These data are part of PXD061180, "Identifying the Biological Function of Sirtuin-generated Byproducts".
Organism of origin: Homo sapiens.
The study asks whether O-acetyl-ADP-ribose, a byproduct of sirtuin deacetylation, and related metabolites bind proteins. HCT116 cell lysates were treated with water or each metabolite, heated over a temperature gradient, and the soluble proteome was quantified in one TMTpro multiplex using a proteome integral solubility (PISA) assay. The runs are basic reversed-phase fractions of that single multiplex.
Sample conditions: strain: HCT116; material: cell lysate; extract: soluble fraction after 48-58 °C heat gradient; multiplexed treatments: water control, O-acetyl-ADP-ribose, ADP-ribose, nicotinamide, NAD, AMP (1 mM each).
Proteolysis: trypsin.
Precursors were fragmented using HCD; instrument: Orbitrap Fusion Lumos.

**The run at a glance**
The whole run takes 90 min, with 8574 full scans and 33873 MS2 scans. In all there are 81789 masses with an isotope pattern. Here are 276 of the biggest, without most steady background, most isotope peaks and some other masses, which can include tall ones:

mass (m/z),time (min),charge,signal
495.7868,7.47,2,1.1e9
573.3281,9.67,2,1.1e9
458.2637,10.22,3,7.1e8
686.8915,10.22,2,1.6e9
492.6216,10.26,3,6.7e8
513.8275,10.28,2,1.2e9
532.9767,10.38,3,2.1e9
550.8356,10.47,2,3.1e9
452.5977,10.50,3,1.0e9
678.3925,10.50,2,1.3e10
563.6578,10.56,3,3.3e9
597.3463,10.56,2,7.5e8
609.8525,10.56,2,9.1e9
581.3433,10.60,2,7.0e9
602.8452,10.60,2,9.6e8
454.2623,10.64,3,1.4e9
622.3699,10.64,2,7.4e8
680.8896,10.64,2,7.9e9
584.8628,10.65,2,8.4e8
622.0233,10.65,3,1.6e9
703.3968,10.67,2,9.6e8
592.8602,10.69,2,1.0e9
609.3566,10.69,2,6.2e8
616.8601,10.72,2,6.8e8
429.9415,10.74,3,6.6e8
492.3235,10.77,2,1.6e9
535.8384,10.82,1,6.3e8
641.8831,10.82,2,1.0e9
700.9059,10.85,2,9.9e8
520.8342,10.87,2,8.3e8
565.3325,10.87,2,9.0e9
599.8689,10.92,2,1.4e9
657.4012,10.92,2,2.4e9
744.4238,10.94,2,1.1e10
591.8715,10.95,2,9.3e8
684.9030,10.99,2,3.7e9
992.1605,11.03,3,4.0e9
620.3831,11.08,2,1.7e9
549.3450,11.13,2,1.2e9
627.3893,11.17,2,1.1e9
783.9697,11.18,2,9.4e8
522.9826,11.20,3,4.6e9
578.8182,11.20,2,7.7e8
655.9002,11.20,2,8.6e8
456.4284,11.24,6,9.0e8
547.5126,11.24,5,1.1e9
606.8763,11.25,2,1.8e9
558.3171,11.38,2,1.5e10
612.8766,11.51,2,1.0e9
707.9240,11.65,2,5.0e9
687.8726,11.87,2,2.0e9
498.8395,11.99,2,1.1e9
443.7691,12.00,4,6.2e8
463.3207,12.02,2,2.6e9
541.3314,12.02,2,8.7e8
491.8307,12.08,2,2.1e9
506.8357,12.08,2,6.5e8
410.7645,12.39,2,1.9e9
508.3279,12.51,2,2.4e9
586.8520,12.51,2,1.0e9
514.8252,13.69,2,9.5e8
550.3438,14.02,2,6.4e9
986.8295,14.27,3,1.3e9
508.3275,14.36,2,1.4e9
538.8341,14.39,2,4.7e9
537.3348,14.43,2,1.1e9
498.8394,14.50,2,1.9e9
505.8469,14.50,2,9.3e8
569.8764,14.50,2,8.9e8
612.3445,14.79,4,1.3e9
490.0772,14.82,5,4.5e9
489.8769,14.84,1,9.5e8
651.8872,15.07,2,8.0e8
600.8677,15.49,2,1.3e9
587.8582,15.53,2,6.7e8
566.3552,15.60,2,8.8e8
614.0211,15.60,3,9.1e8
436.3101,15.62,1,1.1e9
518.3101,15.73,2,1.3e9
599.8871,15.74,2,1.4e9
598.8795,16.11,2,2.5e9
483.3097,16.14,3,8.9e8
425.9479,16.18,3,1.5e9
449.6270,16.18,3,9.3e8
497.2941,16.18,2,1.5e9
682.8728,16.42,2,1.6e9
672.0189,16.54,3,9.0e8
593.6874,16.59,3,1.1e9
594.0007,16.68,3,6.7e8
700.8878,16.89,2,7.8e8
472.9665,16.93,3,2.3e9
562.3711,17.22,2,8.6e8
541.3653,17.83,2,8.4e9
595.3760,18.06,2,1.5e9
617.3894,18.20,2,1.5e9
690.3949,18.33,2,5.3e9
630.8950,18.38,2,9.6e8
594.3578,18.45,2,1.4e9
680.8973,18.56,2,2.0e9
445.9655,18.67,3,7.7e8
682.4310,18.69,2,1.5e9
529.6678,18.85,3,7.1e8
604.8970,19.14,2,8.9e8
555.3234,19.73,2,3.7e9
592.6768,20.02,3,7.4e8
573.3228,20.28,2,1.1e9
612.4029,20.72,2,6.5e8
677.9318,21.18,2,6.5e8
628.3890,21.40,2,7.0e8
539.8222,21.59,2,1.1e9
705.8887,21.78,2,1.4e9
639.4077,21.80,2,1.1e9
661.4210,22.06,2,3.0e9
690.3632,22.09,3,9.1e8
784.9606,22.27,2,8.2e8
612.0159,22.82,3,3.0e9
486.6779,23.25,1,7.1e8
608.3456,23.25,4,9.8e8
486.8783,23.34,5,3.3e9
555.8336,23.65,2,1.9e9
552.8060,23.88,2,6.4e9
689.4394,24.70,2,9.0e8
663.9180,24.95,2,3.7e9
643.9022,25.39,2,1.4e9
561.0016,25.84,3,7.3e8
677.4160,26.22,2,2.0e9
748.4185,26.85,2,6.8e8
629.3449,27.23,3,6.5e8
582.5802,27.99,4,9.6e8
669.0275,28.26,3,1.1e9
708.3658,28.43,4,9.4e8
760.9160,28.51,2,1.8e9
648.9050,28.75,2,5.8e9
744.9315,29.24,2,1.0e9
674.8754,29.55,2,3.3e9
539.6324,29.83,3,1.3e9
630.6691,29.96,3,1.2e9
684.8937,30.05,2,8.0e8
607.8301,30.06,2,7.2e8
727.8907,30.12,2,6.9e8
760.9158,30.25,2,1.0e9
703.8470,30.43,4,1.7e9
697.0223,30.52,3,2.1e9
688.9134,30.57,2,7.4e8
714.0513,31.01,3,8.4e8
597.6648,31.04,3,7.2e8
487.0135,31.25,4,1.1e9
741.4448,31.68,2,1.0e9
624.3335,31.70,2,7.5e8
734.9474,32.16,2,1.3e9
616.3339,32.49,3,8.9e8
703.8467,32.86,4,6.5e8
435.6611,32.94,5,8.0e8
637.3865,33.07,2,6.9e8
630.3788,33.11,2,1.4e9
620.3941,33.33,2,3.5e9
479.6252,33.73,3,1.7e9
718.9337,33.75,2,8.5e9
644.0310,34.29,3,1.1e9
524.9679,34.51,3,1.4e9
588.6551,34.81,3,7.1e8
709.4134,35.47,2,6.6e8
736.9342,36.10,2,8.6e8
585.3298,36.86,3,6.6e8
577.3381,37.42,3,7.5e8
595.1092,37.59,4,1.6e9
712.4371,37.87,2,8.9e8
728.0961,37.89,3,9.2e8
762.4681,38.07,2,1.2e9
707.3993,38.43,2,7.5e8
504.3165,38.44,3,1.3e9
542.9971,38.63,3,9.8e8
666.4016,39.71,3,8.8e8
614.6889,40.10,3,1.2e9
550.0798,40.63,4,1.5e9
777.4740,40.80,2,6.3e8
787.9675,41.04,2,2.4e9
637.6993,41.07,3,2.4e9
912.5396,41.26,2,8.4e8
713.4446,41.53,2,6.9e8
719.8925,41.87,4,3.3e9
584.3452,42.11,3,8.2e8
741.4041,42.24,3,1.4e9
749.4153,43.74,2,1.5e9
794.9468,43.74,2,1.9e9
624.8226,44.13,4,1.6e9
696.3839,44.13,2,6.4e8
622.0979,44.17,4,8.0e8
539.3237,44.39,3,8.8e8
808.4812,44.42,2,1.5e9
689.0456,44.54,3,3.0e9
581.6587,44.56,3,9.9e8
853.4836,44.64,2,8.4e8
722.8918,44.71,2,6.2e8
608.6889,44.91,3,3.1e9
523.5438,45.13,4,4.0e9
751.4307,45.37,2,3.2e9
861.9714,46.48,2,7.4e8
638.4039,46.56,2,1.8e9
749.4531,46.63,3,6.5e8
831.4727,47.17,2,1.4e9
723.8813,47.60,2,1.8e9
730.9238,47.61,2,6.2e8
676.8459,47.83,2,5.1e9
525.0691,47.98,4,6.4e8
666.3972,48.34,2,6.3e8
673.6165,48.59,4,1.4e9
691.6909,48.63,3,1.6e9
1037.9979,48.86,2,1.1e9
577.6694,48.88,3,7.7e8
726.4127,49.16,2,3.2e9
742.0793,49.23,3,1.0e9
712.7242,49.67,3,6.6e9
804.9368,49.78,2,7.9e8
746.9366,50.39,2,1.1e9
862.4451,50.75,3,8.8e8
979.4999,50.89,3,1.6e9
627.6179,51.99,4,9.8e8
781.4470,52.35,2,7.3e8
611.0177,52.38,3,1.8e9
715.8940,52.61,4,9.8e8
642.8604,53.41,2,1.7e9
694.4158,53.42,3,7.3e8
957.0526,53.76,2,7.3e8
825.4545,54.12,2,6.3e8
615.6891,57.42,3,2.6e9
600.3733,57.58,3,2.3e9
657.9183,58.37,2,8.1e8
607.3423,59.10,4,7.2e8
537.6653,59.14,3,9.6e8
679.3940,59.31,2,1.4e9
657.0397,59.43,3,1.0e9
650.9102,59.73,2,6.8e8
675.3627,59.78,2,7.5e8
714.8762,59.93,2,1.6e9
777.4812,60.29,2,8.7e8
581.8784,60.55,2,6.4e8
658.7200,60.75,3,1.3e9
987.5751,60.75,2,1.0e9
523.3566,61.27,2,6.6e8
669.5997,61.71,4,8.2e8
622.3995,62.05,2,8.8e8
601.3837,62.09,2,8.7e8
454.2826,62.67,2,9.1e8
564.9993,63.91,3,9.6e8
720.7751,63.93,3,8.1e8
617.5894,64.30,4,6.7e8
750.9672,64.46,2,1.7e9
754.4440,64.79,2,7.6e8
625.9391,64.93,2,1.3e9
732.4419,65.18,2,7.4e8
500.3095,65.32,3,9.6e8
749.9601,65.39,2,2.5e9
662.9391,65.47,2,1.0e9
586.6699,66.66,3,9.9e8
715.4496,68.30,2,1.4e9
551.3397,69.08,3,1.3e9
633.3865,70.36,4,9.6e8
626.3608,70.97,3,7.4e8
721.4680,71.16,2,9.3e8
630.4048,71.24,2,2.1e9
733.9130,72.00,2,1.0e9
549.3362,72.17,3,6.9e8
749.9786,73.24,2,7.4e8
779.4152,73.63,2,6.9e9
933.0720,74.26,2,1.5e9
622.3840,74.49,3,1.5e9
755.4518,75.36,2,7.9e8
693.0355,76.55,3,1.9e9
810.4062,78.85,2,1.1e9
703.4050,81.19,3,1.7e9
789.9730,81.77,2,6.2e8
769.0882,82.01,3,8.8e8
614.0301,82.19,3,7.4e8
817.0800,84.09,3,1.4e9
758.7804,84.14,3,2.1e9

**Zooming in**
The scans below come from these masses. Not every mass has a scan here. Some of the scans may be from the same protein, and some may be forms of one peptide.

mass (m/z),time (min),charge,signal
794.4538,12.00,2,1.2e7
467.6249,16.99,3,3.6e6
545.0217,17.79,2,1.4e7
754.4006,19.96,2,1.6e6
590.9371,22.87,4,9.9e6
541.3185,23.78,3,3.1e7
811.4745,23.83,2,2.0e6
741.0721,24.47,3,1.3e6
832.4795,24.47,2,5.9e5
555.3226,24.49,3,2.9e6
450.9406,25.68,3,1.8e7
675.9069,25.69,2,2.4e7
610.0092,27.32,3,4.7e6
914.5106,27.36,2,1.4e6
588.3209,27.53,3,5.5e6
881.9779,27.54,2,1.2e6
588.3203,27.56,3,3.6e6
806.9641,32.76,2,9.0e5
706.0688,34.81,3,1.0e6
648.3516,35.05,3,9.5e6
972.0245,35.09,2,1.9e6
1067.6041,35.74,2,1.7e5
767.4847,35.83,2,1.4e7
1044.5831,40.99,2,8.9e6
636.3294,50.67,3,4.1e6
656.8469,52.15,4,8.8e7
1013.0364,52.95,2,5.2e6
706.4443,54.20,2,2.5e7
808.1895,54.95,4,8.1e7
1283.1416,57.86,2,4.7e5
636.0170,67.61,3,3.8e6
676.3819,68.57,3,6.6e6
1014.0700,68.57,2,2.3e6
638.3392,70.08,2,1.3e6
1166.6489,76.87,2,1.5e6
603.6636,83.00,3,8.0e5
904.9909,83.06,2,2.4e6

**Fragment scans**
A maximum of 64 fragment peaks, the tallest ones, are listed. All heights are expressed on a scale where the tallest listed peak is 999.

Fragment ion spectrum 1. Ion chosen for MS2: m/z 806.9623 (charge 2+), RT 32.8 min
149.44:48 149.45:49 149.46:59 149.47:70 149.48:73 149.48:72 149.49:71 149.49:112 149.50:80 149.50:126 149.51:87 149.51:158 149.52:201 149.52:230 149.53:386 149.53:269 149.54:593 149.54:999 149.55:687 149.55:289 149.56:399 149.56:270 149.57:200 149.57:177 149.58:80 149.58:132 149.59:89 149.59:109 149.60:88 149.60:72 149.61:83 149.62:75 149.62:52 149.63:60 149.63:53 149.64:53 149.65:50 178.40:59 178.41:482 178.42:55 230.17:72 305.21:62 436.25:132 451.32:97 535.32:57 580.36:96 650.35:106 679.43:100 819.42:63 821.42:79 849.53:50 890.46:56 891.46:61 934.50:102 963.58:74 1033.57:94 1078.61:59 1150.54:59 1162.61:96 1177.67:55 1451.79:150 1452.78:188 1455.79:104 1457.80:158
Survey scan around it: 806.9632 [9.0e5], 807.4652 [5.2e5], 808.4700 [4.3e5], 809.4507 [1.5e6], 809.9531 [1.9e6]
Hits:
1. (tmtpro)-MVDNGIVEK(tmtpro) | 90%
From: Rap1 GTPase-GDP dissociation stimulator 1 (RAP1GDS1, P52306)
Peak annotations: 451.32 = y1; 580.36 = y2; 679.43 = y3; 849.53 = y5; 963.58 = y6; 1078.61 = y7; 1177.67 = y8; 436.25 = b1; 535.32 = b2; 650.35 = b3; 821.42 = b5; 934.50 = b6; 1033.57 = b7; 1162.61 = b8; 305.21 = whole tag

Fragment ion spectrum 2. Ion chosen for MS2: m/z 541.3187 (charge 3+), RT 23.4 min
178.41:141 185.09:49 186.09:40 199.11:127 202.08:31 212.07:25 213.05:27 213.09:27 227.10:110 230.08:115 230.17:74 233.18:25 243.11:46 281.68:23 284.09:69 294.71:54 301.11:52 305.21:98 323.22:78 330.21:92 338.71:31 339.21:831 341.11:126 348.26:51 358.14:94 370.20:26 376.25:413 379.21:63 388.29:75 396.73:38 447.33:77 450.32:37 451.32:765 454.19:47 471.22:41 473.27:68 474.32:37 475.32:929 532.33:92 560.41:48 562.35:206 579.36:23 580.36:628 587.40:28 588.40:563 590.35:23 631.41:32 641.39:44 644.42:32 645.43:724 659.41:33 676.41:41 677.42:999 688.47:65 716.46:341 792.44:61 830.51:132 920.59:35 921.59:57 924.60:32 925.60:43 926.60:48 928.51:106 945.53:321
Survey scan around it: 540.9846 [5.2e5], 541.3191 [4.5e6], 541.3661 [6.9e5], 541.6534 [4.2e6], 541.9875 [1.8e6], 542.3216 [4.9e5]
Hits:
1. (tmtpro)-AVLGANDPEK(tmtpro) | 99%
From: Sterol-4-alpha-carboxylate 3-dehydrogenase, decarboxylating (NSDHL, Q15738)
Peak annotations: 451.32 = y1; 580.36 = y2; 677.42 = y3; 339.21 = y3^2+; 792.44 = y4; 396.73 = y4^2+; 376.25 = b1; 475.32 = b2; 588.40 = b3; 645.43 = b4; 716.46 = b5; 830.51 = b6; 945.53 = b7; 562.35 = y2-H2O; 281.68 = y2-H2O^2+; 659.41 = y3-H2O; 330.21 = y3-H2O^2+; 928.51 = b7-NH3; 348.26 = a1; 447.33 = a2; 560.41 = a3; 688.47 = a5; 185.09 = DP-CO internal; 186.09 = AN internal; 199.11 = PE-CO internal; 202.08 = ND-CO internal; 213.09 = DP internal; 227.10 = PE internal; 230.08 = ND internal; 243.11 = GAN internal; 301.11 = AND internal; 358.14 = GAND internal; 305.21 = whole tag

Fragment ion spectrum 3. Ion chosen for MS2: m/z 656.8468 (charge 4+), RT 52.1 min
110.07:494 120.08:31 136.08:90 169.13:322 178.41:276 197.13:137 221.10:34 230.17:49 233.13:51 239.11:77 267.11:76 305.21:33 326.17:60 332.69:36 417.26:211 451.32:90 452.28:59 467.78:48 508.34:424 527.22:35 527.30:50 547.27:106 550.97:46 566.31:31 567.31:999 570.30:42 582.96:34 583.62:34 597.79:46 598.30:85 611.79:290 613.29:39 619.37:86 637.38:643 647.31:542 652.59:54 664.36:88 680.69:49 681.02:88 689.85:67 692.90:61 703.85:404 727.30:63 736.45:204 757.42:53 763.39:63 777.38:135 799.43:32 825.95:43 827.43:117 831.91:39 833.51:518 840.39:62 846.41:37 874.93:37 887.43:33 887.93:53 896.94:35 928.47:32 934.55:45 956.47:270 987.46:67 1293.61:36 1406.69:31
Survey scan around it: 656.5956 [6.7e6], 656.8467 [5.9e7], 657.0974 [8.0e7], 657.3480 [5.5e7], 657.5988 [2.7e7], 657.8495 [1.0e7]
Hits:
1. (tmtpro)-FDPYEHEALFHTPVEGK(tmtpro) | 99%
From: GrpE protein homolog 1, mitochondrial (GRPEL1, Q9HAV7)
Peak annotations: 451.32 = y1; 508.34 = y2; 637.38 = y3; 736.45 = y4; 833.51 = y5; 417.26 = y5^2+; 934.55 = y6; 467.78 = y6^2+; 452.28 = b1; 567.31 = b2; 664.36 = b3; 827.43 = b4; 956.47 = b5; 547.27 = b6^2+; 611.79 = b7^2+; 1293.61 = b8; 647.31 = b8^2+; 1406.69 = b9; 703.85 = b9^2+; 777.38 = b10^2+; 619.37 = y3-H2O; 527.30 = y7-H2O^2+; 692.90 = y10-H2O^2+; 757.42 = y11-H2O^2+; 825.95 = y12-H2O^2+; 887.43 = b12-H2O^2+; 799.43 = a4; 928.47 = a5; 652.59 = precursor-NH3^4+; 169.13 = PV-CO internal; 197.13 = PV internal; 221.10 = HT-H2O internal; 239.11 = HT internal; 267.11 = EH internal; 326.17 = PVE internal; 527.22 = PYEH internal; 727.30 = PYEHEA internal; 110.07 = imm(H); 120.08 = imm(F); 136.08 = imm(Y); 305.21 = whole tag; 887.93 = b12-H2O^2+ M+1

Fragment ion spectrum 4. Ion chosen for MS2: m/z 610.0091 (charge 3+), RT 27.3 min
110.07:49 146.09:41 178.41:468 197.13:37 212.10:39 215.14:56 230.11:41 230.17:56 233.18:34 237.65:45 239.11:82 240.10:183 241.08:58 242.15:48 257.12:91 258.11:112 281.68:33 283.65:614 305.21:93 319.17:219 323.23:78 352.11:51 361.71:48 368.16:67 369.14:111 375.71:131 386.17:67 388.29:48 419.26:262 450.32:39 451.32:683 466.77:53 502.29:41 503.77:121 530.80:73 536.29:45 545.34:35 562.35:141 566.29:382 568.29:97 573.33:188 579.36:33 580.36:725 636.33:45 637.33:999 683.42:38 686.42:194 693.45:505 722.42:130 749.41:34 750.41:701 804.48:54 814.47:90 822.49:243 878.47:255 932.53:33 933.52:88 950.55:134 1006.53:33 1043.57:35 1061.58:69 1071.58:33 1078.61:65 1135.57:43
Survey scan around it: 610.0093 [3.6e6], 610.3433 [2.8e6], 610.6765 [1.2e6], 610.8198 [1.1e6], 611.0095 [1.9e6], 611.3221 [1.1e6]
Hits:
1. (tmtpro)-NM(ox)AIQQELEK(tmtpro) | 99%
From: STAM-binding protein (STAMBP, O95630)
Peak annotations: 451.32 = y1; 580.36 = y2; 693.45 = y3; 822.49 = y4; 950.55 = y5; 1078.61 = y6; 419.26 = b1; 566.29 = b2; 637.33 = b3; 750.41 = b4; 878.47 = b5; 1006.53 = b6; 1135.57 = b7; 562.35 = y2-H2O; 281.68 = y2-H2O^2+; 804.48 = y4-H2O; 932.53 = y5-H2O; 933.52 = y5-NH3; 466.77 = y5-H2O^2+; 1061.58 = y6-NH3; 530.80 = y6-H2O^2+; 502.29 = b2-CH4SO; 573.33 = b3-CH4SO; 686.42 = b4-CH4SO; 814.47 = b5-CH4SO; 1071.58 = b7-CH4SO; 722.42 = a4; 230.11 = QE-CO internal; 240.10 = QE-H2O internal; 242.15 = IQ internal; 257.12 = QQ internal; 258.11 = QE internal; 368.16 = QQE-H2O internal; 386.17 = QQE internal; 305.21 = whole tag

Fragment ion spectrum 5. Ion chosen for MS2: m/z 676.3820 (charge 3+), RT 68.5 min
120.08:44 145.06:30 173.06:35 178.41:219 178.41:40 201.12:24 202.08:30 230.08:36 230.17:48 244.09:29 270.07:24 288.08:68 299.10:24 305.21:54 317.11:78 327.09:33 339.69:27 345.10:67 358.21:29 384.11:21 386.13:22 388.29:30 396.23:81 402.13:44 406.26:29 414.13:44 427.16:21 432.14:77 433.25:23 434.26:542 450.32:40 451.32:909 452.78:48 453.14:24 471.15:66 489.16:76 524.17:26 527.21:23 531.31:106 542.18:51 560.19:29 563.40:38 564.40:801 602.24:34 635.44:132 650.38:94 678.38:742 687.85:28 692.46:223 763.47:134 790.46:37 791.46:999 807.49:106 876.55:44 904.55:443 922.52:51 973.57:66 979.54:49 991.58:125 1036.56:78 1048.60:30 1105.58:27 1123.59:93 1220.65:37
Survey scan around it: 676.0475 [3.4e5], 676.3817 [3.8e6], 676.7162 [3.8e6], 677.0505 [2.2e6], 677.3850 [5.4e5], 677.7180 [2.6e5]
Hits:
1. (tmtpro)-EPFLLSGGDDGALK(tmtpro) | 99%
From: Glutamate-rich WD repeat-containing protein 1 (GRWD1, Q9BQ67)
Peak annotations: 451.32 = y1; 564.40 = y2; 635.44 = y3; 692.46 = y4; 807.49 = y5; 922.52 = y6; 979.54 = y7; 1036.56 = y8; 1123.59 = y9; 434.26 = b1; 531.31 = b2; 678.38 = b3; 791.46 = b4; 904.55 = b5; 991.58 = b6; 1048.60 = b7; 1220.65 = b9; 790.46 = y5-NH3; 1105.58 = y9-H2O; 973.57 = b6-H2O; 406.26 = a1; 650.38 = a3; 763.47 = a4; 876.55 = a5; 145.06 = SG internal; 173.06 = GD internal; 201.12 = LS internal; 202.08 = SGG internal; 230.08 = GGD internal; 244.09 = DGA internal; 288.08 = GDD internal; 317.11 = SGGD internal; 345.10 = GGDD internal; 358.21 = PFL internal; 120.08 = imm(F); 305.21 = whole tag

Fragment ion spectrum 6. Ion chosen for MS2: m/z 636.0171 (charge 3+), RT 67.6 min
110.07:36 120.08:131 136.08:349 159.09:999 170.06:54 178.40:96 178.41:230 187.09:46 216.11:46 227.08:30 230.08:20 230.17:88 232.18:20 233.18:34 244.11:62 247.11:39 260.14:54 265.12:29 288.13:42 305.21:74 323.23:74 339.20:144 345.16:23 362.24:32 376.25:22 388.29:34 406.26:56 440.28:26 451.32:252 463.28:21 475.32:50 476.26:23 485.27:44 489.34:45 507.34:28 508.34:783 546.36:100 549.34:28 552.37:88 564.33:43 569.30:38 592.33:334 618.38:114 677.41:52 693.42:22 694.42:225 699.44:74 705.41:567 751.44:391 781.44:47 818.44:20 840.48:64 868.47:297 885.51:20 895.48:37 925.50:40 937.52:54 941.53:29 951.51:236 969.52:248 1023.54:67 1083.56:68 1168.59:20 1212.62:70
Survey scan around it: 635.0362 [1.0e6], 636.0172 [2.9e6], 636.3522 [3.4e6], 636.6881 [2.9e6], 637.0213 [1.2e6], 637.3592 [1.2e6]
Hits:
1. (tmtpro)-TGELYTWGWGK(tmtpro) | 99%
From: RCC1 domain-containing protein 1 (RCCD1, A6NED2)
Peak annotations: 451.32 = y1; 508.34 = y2; 694.42 = y3; 751.44 = y4; 937.52 = y5; 406.26 = b1; 463.28 = b2; 592.33 = b3; 705.41 = b4; 868.47 = b5; 969.52 = b6; 1212.62 = b8; 339.20 = y3-NH3^2+; 951.51 = b6-H2O; 564.33 = a3; 677.41 = a4; 840.48 = a5; 941.53 = a6; 216.11 = WG-CO internal; 244.11 = WG internal; 247.11 = YT-H2O internal; 260.14 = TW-CO internal; 265.12 = YT internal; 288.13 = TW internal; 345.16 = TWG internal; 136.08 = imm(Y); 159.09 = imm(W); 305.21 = whole tag

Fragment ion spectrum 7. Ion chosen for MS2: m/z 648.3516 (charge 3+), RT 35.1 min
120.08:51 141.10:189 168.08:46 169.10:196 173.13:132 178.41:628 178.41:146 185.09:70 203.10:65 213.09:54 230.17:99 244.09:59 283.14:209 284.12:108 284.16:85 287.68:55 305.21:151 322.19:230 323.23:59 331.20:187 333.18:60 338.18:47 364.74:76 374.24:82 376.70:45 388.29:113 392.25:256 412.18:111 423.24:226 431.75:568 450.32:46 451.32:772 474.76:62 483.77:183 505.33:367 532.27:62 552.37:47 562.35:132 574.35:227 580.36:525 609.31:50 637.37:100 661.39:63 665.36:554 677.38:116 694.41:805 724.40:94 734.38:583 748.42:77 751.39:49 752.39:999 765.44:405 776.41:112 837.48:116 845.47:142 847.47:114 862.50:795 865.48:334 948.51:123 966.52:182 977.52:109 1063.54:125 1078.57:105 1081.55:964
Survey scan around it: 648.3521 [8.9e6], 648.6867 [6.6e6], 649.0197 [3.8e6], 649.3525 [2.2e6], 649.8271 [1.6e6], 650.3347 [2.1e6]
Hits:
1. (tmtpro)-SLC(cam)SITDPANEK(tmtpro) | 99%
From: Rap1 GTPase-GDP dissociation stimulator 1 (RAP1GDS1, P52306)
Peak annotations: 451.32 = y1; 580.36 = y2; 694.41 = y3; 765.44 = y4; 862.50 = y5; 431.75 = y5^2+; 977.52 = y6; 1078.57 = y7; 776.41 = y11^2+; 392.25 = b1; 505.33 = b2; 665.36 = b3; 752.39 = b4; 865.48 = b5; 966.52 = b6; 1081.55 = b7; 562.35 = y2-H2O; 677.38 = y3-NH3; 748.42 = y4-NH3; 845.47 = y5-NH3; 423.24 = y5-NH3^2+; 734.38 = b4-H2O; 847.47 = b5-H2O; 948.51 = b6-H2O; 1063.54 = b7-H2O; 637.37 = a3; 724.40 = a4; 837.48 = a5; 141.10 = PA-CO internal; 169.10 = PA internal; 185.09 = DP-CO internal; 213.09 = DP internal; 244.09 = NE internal; 283.14 = PAN internal; 284.12 = DPA internal; 412.18 = PANE internal; 305.21 = whole tag

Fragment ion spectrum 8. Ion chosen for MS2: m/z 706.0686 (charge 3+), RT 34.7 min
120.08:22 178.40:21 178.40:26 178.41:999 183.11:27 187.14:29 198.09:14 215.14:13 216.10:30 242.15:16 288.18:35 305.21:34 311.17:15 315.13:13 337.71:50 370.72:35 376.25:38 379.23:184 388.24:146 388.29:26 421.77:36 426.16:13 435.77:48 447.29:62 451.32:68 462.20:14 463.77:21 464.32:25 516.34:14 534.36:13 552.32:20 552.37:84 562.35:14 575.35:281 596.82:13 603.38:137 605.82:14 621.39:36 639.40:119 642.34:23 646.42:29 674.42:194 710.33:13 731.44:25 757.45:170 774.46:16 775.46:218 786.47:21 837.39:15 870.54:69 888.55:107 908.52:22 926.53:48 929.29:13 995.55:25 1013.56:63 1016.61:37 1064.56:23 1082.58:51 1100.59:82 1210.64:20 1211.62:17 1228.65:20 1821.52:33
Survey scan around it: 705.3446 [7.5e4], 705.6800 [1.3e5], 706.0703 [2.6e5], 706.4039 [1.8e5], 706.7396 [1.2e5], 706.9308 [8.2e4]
Hits:
1. (tmtpro)-AAQVTIQSSGT(-h2o)FSTK(tmtpro) | 85%
From: Alpha-2-macroglobulin (A2M, Q7SIH1, Bos taurus), a common contaminant
Peak annotations: 451.32 = y1; 552.37 = y2; 639.40 = y3; 786.47 = y4; 926.53 = y6; 463.77 = y6^2+; 1013.56 = y7; 1100.59 = y8; 1228.65 = y9; 376.25 = b1; 447.29 = b2; 575.35 = b3; 674.42 = b4; 775.46 = b5; 888.55 = b6; 1016.61 = b7; 534.36 = y2-H2O; 621.39 = y3-H2O; 908.52 = y6-H2O; 995.55 = y7-H2O; 1082.58 = y8-H2O; 1210.64 = y9-H2O; 1211.62 = y9-NH3; 605.82 = y9-H2O^2+; 757.45 = b5-H2O; 870.54 = b6-H2O; 646.42 = a4; 187.14 = TI-CO internal; 198.09 = QS-H2O internal; 215.14 = TI internal; 216.10 = QS internal; 242.15 = IQ internal; 315.13 = SSGT(-h2o) internal; 120.08 = imm(F); 305.21 = whole tag

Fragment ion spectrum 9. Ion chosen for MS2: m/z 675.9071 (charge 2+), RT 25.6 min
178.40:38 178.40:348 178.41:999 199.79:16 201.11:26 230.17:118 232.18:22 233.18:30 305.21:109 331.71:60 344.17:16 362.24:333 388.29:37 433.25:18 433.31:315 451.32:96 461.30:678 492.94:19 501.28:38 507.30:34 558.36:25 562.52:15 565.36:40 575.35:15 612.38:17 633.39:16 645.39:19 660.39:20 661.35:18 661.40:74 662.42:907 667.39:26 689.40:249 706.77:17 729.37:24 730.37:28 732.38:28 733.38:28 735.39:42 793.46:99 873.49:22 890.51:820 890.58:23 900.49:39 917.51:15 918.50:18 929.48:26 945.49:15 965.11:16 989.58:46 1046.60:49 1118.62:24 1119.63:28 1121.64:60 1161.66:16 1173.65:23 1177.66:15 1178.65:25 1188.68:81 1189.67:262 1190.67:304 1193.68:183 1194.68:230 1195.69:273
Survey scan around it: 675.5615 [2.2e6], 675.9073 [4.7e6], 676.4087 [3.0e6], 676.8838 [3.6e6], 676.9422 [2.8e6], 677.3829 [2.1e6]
Hits:
1. (tmtpro)-GVPMPNK(tmtpro) | 99%
From: Alpha-2-macroglobulin (A2M, Q7SIH1, Bos taurus), a common contaminant
Peak annotations: 451.32 = y1; 565.36 = y2; 662.42 = y3; 793.46 = y4; 890.51 = y5; 989.58 = y6; 362.24 = b1; 461.30 = b2; 558.36 = b3; 689.40 = b4; 900.49 = b6; 645.39 = y3-NH3; 873.49 = y5-NH3; 433.31 = a2; 661.40 = a4; 667.39 = precursor-NH3^2+; 305.21 = whole tag

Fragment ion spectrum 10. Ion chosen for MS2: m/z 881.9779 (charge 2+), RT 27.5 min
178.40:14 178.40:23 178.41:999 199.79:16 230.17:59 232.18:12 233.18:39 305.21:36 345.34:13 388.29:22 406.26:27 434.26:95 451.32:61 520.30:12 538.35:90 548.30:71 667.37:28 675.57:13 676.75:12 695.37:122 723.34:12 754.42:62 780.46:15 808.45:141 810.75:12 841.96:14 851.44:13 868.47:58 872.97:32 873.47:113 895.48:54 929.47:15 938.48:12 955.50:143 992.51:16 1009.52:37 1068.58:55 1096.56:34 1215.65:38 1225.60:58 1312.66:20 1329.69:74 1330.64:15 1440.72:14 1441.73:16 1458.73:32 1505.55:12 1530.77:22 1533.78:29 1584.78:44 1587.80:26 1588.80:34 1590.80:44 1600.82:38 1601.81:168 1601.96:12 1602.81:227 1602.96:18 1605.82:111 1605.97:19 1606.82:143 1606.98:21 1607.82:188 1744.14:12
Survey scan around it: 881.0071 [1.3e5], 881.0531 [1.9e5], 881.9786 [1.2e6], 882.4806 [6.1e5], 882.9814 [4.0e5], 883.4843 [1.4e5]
Hits:
1. (tmtpro)-ENFLSNSESK(tmtpro) | 99%
From: Homeobox protein SIX4 (SIX4, Q9UIU6)
Peak annotations: 451.32 = y1; 538.35 = y2; 754.42 = y4; 868.47 = y5; 955.50 = y6; 1068.58 = y7; 1215.65 = y8; 1329.69 = y9; 434.26 = b1; 548.30 = b2; 695.37 = b3; 808.45 = b4; 895.48 = b5; 1009.52 = b6; 1096.56 = b7; 1225.60 = b8; 851.44 = y5-NH3; 938.48 = y6-NH3; 1312.66 = y9-NH3; 992.51 = b6-NH3; 406.26 = a1; 520.30 = a2; 667.37 = a3; 780.46 = a4; 872.97 = precursor-H2O^2+; 873.47 = precursor-NH3^2+; 305.21 = whole tag

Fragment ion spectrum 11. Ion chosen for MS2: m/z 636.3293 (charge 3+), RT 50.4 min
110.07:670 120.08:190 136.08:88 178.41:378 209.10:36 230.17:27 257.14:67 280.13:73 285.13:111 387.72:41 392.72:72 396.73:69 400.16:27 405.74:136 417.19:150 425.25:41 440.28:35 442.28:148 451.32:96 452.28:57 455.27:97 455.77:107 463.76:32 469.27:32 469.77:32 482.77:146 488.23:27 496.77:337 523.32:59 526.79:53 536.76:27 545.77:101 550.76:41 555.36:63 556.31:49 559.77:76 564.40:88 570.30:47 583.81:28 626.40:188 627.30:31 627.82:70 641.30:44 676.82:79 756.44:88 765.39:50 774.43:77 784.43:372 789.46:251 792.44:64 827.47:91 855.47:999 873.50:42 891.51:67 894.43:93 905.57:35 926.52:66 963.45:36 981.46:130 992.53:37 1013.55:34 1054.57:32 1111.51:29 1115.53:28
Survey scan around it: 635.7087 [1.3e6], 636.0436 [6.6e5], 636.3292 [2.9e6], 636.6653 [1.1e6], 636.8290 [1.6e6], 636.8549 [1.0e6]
Hits:
1. (tmtpro)-Q(-nh3)WYESHYALPLGR | 70%
From: Small ribosomal subunit protein eS8 (RPS8, P62241), if the peptide is right
Peak annotations: 442.28 = y4; 555.36 = y5; 626.40 = y6; 789.46 = y7; 926.52 = y8; 463.76 = y8^2+; 1013.55 = y9; 765.39 = b3; 894.43 = b4; 981.46 = b5; 559.77 = b6^2+; 641.30 = b7^2+; 676.82 = b8^2+; 425.25 = y4-NH3; 963.45 = b5-H2O; 550.76 = b6-H2O^2+; 110.07 = imm(H); 136.08 = imm(Y)

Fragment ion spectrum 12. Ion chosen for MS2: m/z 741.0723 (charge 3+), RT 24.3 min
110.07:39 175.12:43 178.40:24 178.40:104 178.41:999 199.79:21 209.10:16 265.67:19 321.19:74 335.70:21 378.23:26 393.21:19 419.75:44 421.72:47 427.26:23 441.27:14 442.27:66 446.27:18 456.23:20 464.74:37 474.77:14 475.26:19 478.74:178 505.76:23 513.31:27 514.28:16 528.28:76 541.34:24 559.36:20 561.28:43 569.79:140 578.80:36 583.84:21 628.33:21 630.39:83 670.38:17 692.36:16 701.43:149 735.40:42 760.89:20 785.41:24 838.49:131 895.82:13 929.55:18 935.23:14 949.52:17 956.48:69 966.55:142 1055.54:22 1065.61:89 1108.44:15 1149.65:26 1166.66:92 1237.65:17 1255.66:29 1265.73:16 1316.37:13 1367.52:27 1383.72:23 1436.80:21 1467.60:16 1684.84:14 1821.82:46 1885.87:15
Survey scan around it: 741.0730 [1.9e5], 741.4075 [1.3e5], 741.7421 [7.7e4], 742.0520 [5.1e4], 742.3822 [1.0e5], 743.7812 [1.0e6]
Hits:
1. (tmtpro)-HVEDGNVTVQHAALSALR | 99%
From: Rap1 GTPase-GDP dissociation stimulator 1 (RAP1GDS1, P52306)
Peak annotations: 175.12 = y1; 446.27 = y4; 559.36 = y5; 630.39 = y6; 701.43 = y7; 838.49 = y8; 419.75 = y8^2+; 966.55 = y9; 1065.61 = y10; 1166.66 = y11; 583.84 = y11^2+; 1265.73 = y12; 1436.80 = y14; 442.27 = b1; 541.34 = b2; 670.38 = b3; 335.70 = b3^2+; 785.41 = b4; 393.21 = b4^2+; 421.72 = b5^2+; 956.48 = b6; 478.74 = b6^2+; 1055.54 = b7; 528.28 = b7^2+; 578.80 = b8^2+; 1255.66 = b9; 628.33 = b9^2+; 1383.72 = b10; 692.36 = b10^2+; 760.89 = b11^2+; 949.52 = y9-NH3; 474.77 = y9-H2O^2+; 475.26 = y9-NH3^2+; 1149.65 = y11-NH3; 569.79 = b8-H2O^2+; 1237.65 = b9-H2O; 735.40 = precursor-NH3^3+; 209.10 = HA internal; 110.07 = imm(H)

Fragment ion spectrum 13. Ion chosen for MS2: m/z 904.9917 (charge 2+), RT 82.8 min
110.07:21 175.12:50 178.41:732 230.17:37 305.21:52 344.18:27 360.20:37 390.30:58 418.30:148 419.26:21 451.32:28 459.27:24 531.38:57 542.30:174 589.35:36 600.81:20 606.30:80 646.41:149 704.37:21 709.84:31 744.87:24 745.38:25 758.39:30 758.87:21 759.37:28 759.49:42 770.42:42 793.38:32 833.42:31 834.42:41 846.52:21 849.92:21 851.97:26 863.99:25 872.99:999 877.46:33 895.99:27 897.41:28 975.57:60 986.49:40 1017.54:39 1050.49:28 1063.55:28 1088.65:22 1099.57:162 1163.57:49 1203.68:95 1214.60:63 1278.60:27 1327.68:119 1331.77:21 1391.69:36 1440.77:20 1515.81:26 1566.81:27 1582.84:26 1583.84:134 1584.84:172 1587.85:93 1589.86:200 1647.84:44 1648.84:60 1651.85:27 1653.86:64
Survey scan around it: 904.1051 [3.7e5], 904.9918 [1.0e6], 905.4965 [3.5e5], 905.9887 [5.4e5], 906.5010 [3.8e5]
Hits:
1. (tmtpro)-LLDISELDM(ox)VGAGR | 99%
From: Negative elongation factor A (NELFA, Q9H3P2)
Peak annotations: 175.12 = y1; 360.20 = y4; 459.27 = y5; 606.30 = y6; 834.42 = y8; 1050.49 = y10; 1163.57 = y11; 1278.60 = y12; 1391.69 = y13; 418.30 = b1; 531.38 = b2; 646.41 = b3; 759.49 = b4; 846.52 = b5; 975.57 = b6; 1088.65 = b7; 1203.68 = b8; 542.30 = y6-CH4SO; 770.42 = y8-CH4SO; 986.49 = y10-CH4SO; 1099.57 = y11-CH4SO; 1214.60 = y12-CH4SO; 1327.68 = y13-CH4SO; 390.30 = a1; 872.99 = precursor-CH4SO^2+; 895.99 = precursor-H2O^2+; 305.21 = whole tag

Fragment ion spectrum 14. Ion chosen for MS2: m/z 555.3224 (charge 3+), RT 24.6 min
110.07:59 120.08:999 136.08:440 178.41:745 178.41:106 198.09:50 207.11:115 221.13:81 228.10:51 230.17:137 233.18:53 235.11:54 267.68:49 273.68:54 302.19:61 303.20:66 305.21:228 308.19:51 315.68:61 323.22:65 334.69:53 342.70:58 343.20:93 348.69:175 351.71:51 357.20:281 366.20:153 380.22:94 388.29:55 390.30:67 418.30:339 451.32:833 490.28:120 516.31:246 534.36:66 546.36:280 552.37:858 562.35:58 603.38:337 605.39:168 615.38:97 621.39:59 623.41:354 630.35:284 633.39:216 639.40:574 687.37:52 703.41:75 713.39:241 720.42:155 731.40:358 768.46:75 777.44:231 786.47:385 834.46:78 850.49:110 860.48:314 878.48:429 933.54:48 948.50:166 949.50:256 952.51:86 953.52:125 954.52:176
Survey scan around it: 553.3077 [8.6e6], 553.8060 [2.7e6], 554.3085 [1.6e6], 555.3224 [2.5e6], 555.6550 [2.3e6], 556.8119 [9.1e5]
Against scan 8, the neutral mass is about 452.24 Da lighter. Shared peaks include that scan's y1, y2, y3 and y4.
Hits:
1. (tmtpro)-IQSSGTFSTK(tmtpro) | 99%
From: Alpha-2-macroglobulin (A2M, Q7SIH1, Bos taurus), a common contaminant
Peak annotations: 451.32 = y1; 552.37 = y2; 639.40 = y3; 786.47 = y4; 418.30 = b1; 546.36 = b2; 633.39 = b3; 720.42 = b4; 777.44 = b5; 534.36 = y2-H2O; 267.68 = y2-H2O^2+; 621.39 = y3-H2O; 768.46 = y4-H2O; 615.38 = b3-H2O; 860.48 = b6-H2O; 390.30 = a1; 605.39 = a3; 207.11 = FS-CO internal; 235.11 = FS internal; 120.08 = imm(F); 305.21 = whole tag

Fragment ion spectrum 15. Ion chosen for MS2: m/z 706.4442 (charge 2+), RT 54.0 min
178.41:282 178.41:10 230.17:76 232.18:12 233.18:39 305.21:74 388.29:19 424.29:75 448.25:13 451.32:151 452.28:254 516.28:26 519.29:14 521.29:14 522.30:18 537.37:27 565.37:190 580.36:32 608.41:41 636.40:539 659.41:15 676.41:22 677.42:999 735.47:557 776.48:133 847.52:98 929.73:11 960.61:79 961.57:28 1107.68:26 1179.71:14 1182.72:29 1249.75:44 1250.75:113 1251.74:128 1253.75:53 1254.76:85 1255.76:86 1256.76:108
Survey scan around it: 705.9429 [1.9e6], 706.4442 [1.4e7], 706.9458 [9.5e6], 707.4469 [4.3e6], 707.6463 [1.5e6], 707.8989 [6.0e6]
Hits:
1. (tmtpro)-FLAVPEK(tmtpro) | 99%
From: Alpha-2-macroglobulin (A2M, Q7SIH1, Bos taurus), a common contaminant
Peak annotations: 451.32 = y1; 580.36 = y2; 677.42 = y3; 776.48 = y4; 847.52 = y5; 960.61 = y6; 452.28 = b1; 565.37 = b2; 636.40 = b3; 735.47 = b4; 961.57 = b6; 659.41 = y3-H2O; 424.29 = a1; 537.37 = a2; 608.41 = a3; 305.21 = whole tag

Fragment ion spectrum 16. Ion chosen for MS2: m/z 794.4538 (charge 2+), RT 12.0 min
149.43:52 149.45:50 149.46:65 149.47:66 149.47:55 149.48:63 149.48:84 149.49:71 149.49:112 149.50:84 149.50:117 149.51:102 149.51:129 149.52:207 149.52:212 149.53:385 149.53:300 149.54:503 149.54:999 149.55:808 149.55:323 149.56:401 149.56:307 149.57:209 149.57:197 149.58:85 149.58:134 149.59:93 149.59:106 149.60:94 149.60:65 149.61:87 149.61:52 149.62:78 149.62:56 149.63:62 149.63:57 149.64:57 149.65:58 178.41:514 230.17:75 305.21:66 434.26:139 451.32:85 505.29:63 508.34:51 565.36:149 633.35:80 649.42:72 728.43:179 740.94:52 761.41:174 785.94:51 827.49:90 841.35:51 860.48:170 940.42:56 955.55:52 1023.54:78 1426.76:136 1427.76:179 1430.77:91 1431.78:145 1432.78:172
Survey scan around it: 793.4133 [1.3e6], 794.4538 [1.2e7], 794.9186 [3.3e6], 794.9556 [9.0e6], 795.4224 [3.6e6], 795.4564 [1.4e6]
Hits:
1. (tmtpro)-EAQQVYGGK(tmtpro) | 90%
From: Prostaglandin E synthase 2 (PTGES2, Q9H7Z7)
Peak annotations: 451.32 = y1; 508.34 = y2; 565.36 = y3; 728.43 = y4; 827.49 = y5; 955.55 = y6; 434.26 = b1; 505.29 = b2; 633.35 = b3; 761.41 = b4; 860.48 = b5; 1023.54 = b6; 785.94 = precursor-NH3^2+; 305.21 = whole tag

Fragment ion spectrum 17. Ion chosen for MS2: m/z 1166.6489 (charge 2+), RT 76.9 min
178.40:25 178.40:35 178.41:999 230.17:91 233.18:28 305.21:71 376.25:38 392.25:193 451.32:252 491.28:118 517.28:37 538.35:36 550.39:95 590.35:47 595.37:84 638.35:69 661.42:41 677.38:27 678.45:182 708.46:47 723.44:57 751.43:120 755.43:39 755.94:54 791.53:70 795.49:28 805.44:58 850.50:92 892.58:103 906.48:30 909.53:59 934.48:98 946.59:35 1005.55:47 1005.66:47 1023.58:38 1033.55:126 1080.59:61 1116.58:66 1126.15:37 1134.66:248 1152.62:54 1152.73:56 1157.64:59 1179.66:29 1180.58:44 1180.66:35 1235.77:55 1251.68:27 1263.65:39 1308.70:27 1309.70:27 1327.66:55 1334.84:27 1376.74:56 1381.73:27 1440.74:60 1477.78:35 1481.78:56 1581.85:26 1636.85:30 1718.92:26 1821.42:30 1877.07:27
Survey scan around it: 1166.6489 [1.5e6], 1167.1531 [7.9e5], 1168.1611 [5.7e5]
Hits:
1. (tmtpro)-SPTSQEVM(ox)FLTIQVK(tmtpro) | 90%
From: Alpha-2-macroglobulin (A2M, Q7SIH1, Bos taurus), a common contaminant
Peak annotations: 451.32 = y1; 550.39 = y2; 678.45 = y3; 791.53 = y4; 892.58 = y5; 1005.66 = y6; 1152.73 = y7; 392.25 = b1; 590.35 = b3; 677.38 = b4; 805.44 = b5; 934.48 = b6; 1033.55 = b7; 1180.58 = b8; 1327.66 = b9; 1440.74 = b10; 661.42 = y3-NH3; 1235.77 = y8-CH4SO; 1334.84 = y9-CH4SO; 755.43 = y10-H2O^2+; 755.94 = y10-NH3^2+; 1877.07 = y14-CH4SO; 1116.58 = b8-CH4SO; 1263.65 = b9-CH4SO; 1376.74 = b10-CH4SO; 1477.78 = b11-CH4SO; 1636.85 = b12-H2O; 1718.92 = b13-CH4SO; 906.48 = a6; 1005.55 = a7; 1134.66 = precursor-CH4SO^2+; 305.21 = whole tag

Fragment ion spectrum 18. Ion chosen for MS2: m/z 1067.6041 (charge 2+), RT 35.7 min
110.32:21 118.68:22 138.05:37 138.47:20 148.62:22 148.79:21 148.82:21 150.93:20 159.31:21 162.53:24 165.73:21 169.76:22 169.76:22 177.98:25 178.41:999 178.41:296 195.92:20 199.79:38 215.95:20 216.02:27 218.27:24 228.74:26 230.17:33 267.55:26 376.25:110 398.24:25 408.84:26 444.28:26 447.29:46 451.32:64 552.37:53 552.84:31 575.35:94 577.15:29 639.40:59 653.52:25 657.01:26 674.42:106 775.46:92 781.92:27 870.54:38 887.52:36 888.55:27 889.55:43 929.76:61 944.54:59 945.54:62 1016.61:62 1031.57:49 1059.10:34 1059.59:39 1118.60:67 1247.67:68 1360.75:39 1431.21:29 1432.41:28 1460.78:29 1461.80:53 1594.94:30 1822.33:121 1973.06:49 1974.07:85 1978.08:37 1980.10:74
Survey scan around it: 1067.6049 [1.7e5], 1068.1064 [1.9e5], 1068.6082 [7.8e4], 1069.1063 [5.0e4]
Relative to scan 8, this peptide measures about 18.01 Da heavier. Recurring here: that scan's b3, b4, b5, b6, b7, y1, y2 and y3. Moved by the same mass: scan 8's y6 to 944.54, y7 to 1031.57, y8 to 1118.60.
Hits:
1. (tmtpro)-AAQVTIQSSGTFSTK(tmtpro) | 99%
From: Alpha-2-macroglobulin (A2M, Q7SIH1, Bos taurus), a common contaminant
Peak annotations: 451.32 = y1; 552.37 = y2; 639.40 = y3; 887.52 = y5; 944.54 = y6; 1031.57 = y7; 1118.60 = y8; 376.25 = b1; 447.29 = b2; 575.35 = b3; 674.42 = b4; 775.46 = b5; 888.55 = b6; 1016.61 = b7; 870.54 = b6-H2O; 945.54 = y6 M+1

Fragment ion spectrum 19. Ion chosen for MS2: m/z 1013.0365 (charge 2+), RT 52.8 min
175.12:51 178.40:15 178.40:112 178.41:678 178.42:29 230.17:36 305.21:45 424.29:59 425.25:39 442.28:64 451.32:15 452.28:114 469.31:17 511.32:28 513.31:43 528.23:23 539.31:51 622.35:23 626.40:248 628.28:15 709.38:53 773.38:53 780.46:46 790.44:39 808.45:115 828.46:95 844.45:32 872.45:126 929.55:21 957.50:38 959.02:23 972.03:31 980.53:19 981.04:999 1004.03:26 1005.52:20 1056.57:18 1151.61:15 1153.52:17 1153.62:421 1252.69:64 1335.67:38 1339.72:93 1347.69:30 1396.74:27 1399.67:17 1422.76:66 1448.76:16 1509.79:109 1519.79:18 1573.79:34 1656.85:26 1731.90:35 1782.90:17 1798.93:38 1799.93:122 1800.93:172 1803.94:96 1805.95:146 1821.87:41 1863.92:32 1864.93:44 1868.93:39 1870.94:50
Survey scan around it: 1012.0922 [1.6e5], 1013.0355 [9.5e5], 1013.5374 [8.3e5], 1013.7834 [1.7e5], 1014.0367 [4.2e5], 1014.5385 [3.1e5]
Hits:
1. (tmtpro)-FSM(ox)SVPVESDIAPVAR | 99%
From: Alpha-2-macroglobulin (A2M, Q7SIH1, Bos taurus), a common contaminant
Peak annotations: 175.12 = y1; 442.28 = y4; 513.31 = y5; 626.40 = y6; 828.46 = y8; 957.50 = y9; 1056.57 = y10; 1153.62 = y11; 1252.69 = y12; 1339.72 = y13; 1573.79 = y15; 452.28 = b1; 539.31 = b2; 773.38 = b4; 872.45 = b5; 1399.67 = b10; 425.25 = y4-NH3; 1422.76 = y14-CH4SO; 1509.79 = y15-CH4SO; 622.35 = b3-CH4SO; 709.38 = b4-CH4SO; 808.45 = b5-CH4SO; 1335.67 = b10-CH4SO; 1448.76 = b11-CH4SO; 1519.79 = b12-CH4SO; 424.29 = a1; 511.32 = a2; 844.45 = a5; 981.04 = precursor-CH4SO^2+; 1004.03 = precursor-H2O^2+; 528.23 = PVESD internal; 305.21 = whole tag

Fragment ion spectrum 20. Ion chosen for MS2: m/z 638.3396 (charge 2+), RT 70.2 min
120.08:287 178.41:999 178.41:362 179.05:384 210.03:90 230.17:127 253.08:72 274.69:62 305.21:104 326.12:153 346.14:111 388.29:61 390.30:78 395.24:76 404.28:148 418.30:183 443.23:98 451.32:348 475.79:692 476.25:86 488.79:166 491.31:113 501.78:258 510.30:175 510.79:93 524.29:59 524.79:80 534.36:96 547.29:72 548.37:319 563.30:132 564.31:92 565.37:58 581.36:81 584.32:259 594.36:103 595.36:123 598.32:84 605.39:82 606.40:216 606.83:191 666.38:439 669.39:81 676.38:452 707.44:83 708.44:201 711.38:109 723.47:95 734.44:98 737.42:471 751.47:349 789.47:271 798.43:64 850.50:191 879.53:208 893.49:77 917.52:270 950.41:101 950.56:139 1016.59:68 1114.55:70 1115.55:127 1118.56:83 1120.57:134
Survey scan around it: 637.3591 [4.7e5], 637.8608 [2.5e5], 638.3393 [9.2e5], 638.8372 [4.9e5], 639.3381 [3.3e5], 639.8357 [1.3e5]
Hits:
1. (tmtpro)-LYGIQAFC(cam) | 99%
From: GrpE protein homolog 1, mitochondrial (GRPEL1, Q9HAV7)
Peak annotations: 179.05 = y1; 326.12 = y2; 418.30 = b1; 581.36 = b2; 751.47 = b4; 879.53 = b5; 950.56 = b6; 390.30 = a1; 723.47 = a4; 120.08 = imm(F); 305.21 = whole tag

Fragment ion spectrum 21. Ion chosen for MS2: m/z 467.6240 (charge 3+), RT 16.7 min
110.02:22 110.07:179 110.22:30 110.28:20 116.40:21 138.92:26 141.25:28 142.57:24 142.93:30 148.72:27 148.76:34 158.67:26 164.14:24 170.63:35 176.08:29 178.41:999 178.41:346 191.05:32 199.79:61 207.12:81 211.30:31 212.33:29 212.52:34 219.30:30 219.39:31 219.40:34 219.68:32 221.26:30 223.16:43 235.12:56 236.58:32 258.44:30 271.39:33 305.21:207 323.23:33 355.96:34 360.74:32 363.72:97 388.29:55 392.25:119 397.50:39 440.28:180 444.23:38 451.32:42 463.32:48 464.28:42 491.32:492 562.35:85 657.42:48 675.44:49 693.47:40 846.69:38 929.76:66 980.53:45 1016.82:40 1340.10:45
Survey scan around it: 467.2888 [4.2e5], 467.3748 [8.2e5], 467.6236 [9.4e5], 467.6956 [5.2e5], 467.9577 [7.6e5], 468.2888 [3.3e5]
Hits: no peptide assigned

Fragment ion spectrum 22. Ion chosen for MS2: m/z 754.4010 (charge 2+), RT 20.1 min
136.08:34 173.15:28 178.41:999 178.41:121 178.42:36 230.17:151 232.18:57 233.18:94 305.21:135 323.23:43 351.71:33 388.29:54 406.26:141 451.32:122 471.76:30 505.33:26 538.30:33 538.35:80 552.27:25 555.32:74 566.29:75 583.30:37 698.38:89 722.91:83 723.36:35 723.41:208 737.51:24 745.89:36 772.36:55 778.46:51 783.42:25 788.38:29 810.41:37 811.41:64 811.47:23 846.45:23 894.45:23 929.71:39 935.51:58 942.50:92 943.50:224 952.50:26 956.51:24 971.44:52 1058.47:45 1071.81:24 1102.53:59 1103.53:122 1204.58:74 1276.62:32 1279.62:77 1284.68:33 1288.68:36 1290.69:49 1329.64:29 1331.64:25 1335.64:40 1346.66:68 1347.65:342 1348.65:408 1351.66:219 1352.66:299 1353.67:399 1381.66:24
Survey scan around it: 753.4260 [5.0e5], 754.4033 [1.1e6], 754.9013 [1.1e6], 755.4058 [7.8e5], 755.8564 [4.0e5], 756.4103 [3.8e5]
Hits:
1. (tmtpro)-TC(cam)PFC(cam)SK(tmtpro) | 70%
From: Prostaglandin E synthase 2 (PTGES2, Q9H7Z7), if the peptide is right
Peak annotations: 451.32 = y1; 538.35 = y2; 698.38 = y3; 942.50 = y5; 471.76 = y5^2+; 1102.53 = y6; 406.26 = b1; 566.29 = b2; 810.41 = b4; 538.30 = a2; 305.21 = whole tag

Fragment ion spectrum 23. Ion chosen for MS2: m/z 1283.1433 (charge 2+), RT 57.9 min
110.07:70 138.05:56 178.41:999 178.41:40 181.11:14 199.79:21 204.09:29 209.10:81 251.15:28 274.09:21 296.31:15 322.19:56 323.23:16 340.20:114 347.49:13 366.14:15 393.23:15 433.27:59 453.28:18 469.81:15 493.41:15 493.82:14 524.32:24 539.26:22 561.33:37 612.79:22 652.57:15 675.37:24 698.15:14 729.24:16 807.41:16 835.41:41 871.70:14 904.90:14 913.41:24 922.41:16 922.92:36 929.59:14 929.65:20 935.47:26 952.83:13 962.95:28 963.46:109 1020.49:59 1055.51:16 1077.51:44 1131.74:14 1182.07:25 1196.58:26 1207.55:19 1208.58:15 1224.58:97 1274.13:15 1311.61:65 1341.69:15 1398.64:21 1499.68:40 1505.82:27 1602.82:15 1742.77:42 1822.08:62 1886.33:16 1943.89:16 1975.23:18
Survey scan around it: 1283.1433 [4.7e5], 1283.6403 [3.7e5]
Hits:
1. (tmtpro)-QQNC(cam)QGGFSSTQDTVVALHAL | 99%
From: Alpha-2-macroglobulin (A2M, Q7SIH1, Bos taurus), a common contaminant
Peak annotations: 340.20 = y3; 453.28 = y4; 524.32 = y5; 1341.69 = y13; 1602.82 = y16; 433.27 = b1; 561.33 = b2; 675.37 = b3; 835.41 = b4; 963.46 = b5; 1020.49 = b6; 1077.51 = b7; 1224.58 = b8; 1311.61 = b9; 1398.64 = b10; 1499.68 = b11; 1742.77 = b13; 1182.07 = b19^2+; 322.19 = y3-H2O; 1207.55 = b8-NH3; 1208.58 = b20-H2O^2+; 807.41 = a4; 935.47 = a5; 1196.58 = a8; 1274.13 = precursor-H2O^2+; 393.23 = ALHA internal; 110.07 = imm(H)

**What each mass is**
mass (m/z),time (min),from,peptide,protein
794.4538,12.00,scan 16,(tmtpro)-EAQQVYGGK(tmtpro),PTGES2
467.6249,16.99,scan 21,unknown,-
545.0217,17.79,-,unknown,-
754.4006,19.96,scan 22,(tmtpro)-TC(cam)PFC(cam)SK(tmtpro) (uncertain),"PTGES2, if the peptide is right"
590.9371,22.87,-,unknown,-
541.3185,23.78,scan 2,(tmtpro)-AVLGANDPEK(tmtpro),NSDHL
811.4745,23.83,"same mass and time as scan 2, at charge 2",(tmtpro)-AVLGANDPEK(tmtpro),NSDHL
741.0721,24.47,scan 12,(tmtpro)-HVEDGNVTVQHAALSALR,RAP1GDS1
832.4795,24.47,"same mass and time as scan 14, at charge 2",(tmtpro)-IQSSGTFSTK(tmtpro),"A2M of Bos taurus, a contaminant"
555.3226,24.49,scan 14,(tmtpro)-IQSSGTFSTK(tmtpro),"A2M of Bos taurus, a contaminant"
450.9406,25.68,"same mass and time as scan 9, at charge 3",(tmtpro)-GVPMPNK(tmtpro),"A2M of Bos taurus, a contaminant"
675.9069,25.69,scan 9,(tmtpro)-GVPMPNK(tmtpro),"A2M of Bos taurus, a contaminant"
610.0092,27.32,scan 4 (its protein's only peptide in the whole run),(tmtpro)-NM(ox)AIQQELEK(tmtpro),STAMBP (rests on one peptide)
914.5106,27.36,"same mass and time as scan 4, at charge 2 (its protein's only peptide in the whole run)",(tmtpro)-NM(ox)AIQQELEK(tmtpro),STAMBP (rests on one peptide)
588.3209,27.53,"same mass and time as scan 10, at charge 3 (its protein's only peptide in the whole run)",(tmtpro)-ENFLSNSESK(tmtpro),SIX4 (rests on one peptide)
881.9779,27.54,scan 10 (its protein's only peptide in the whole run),(tmtpro)-ENFLSNSESK(tmtpro),SIX4 (rests on one peptide)
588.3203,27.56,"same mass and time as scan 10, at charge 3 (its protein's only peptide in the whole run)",(tmtpro)-ENFLSNSESK(tmtpro),SIX4 (rests on one peptide)
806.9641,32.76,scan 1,(tmtpro)-MVDNGIVEK(tmtpro),RAP1GDS1
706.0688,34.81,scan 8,(tmtpro)-AAQVTIQSSGT(-h2o)FSTK(tmtpro),"A2M of Bos taurus, a contaminant"
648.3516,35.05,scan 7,(tmtpro)-SLC(cam)SITDPANEK(tmtpro),RAP1GDS1
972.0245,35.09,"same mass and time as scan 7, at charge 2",(tmtpro)-SLC(cam)SITDPANEK(tmtpro),RAP1GDS1
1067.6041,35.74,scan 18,(tmtpro)-AAQVTIQSSGTFSTK(tmtpro),"A2M of Bos taurus, a contaminant"
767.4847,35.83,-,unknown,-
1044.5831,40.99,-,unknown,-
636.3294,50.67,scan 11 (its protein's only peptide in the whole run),(tmtpro)-Q(-nh3)WYESHYALPLGR (uncertain),"RPS8, if the peptide is right (rests on one peptide)"
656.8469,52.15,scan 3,(tmtpro)-FDPYEHEALFHTPVEGK(tmtpro),GRPEL1
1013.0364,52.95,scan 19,(tmtpro)-FSM(ox)SVPVESDIAPVAR,"A2M of Bos taurus, a contaminant"
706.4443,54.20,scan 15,(tmtpro)-FLAVPEK(tmtpro),"A2M of Bos taurus, a contaminant"
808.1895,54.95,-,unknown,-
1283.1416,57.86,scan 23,(tmtpro)-QQNC(cam)QGGFSSTQDTVVALHAL,"A2M of Bos taurus, a contaminant"
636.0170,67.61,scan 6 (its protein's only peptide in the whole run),(tmtpro)-TGELYTWGWGK(tmtpro),RCCD1 (rests on one peptide)
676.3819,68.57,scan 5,(tmtpro)-EPFLLSGGDDGALK(tmtpro),GRWD1
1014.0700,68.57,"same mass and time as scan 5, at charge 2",(tmtpro)-EPFLLSGGDDGALK(tmtpro),GRWD1
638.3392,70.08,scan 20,(tmtpro)-LYGIQAFC(cam),GRPEL1
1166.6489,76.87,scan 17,(tmtpro)-SPTSQEVM(ox)FLTIQVK(tmtpro),"A2M of Bos taurus, a contaminant"
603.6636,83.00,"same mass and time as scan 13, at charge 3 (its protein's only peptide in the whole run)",(tmtpro)-LLDISELDM(ox)VGAGR,NELFA (rests on one peptide)
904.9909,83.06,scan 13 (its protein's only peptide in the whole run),(tmtpro)-LLDISELDM(ox)VGAGR,NELFA (rests on one peptide)

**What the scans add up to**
- Scans 1, 7 and 12: 3 peptides of Rap1 GTPase-GDP dissociation stimulator 1 (RAP1GDS1, P52306). These scans cover residues 142-153, 353-361 and 369-386 of its 607 residues.
- Scans 3 and 20: 2 peptides of GrpE protein homolog 1, mitochondrial (GRPEL1, Q9HAV7). These scans cover residues 101-108 and 170-186 of its 217 residues.
- Scans 8, 9, 14, 15, 17, 18, 19 and 23: 7 peptides of Alpha-2-macroglobulin (A2M, Q7SIH1, Bos taurus), a common contaminant. These scans cover residues 94-108, 376-382, 524-539, 836-842, 1278-1298 and 1312-1326 of its 1510 residues.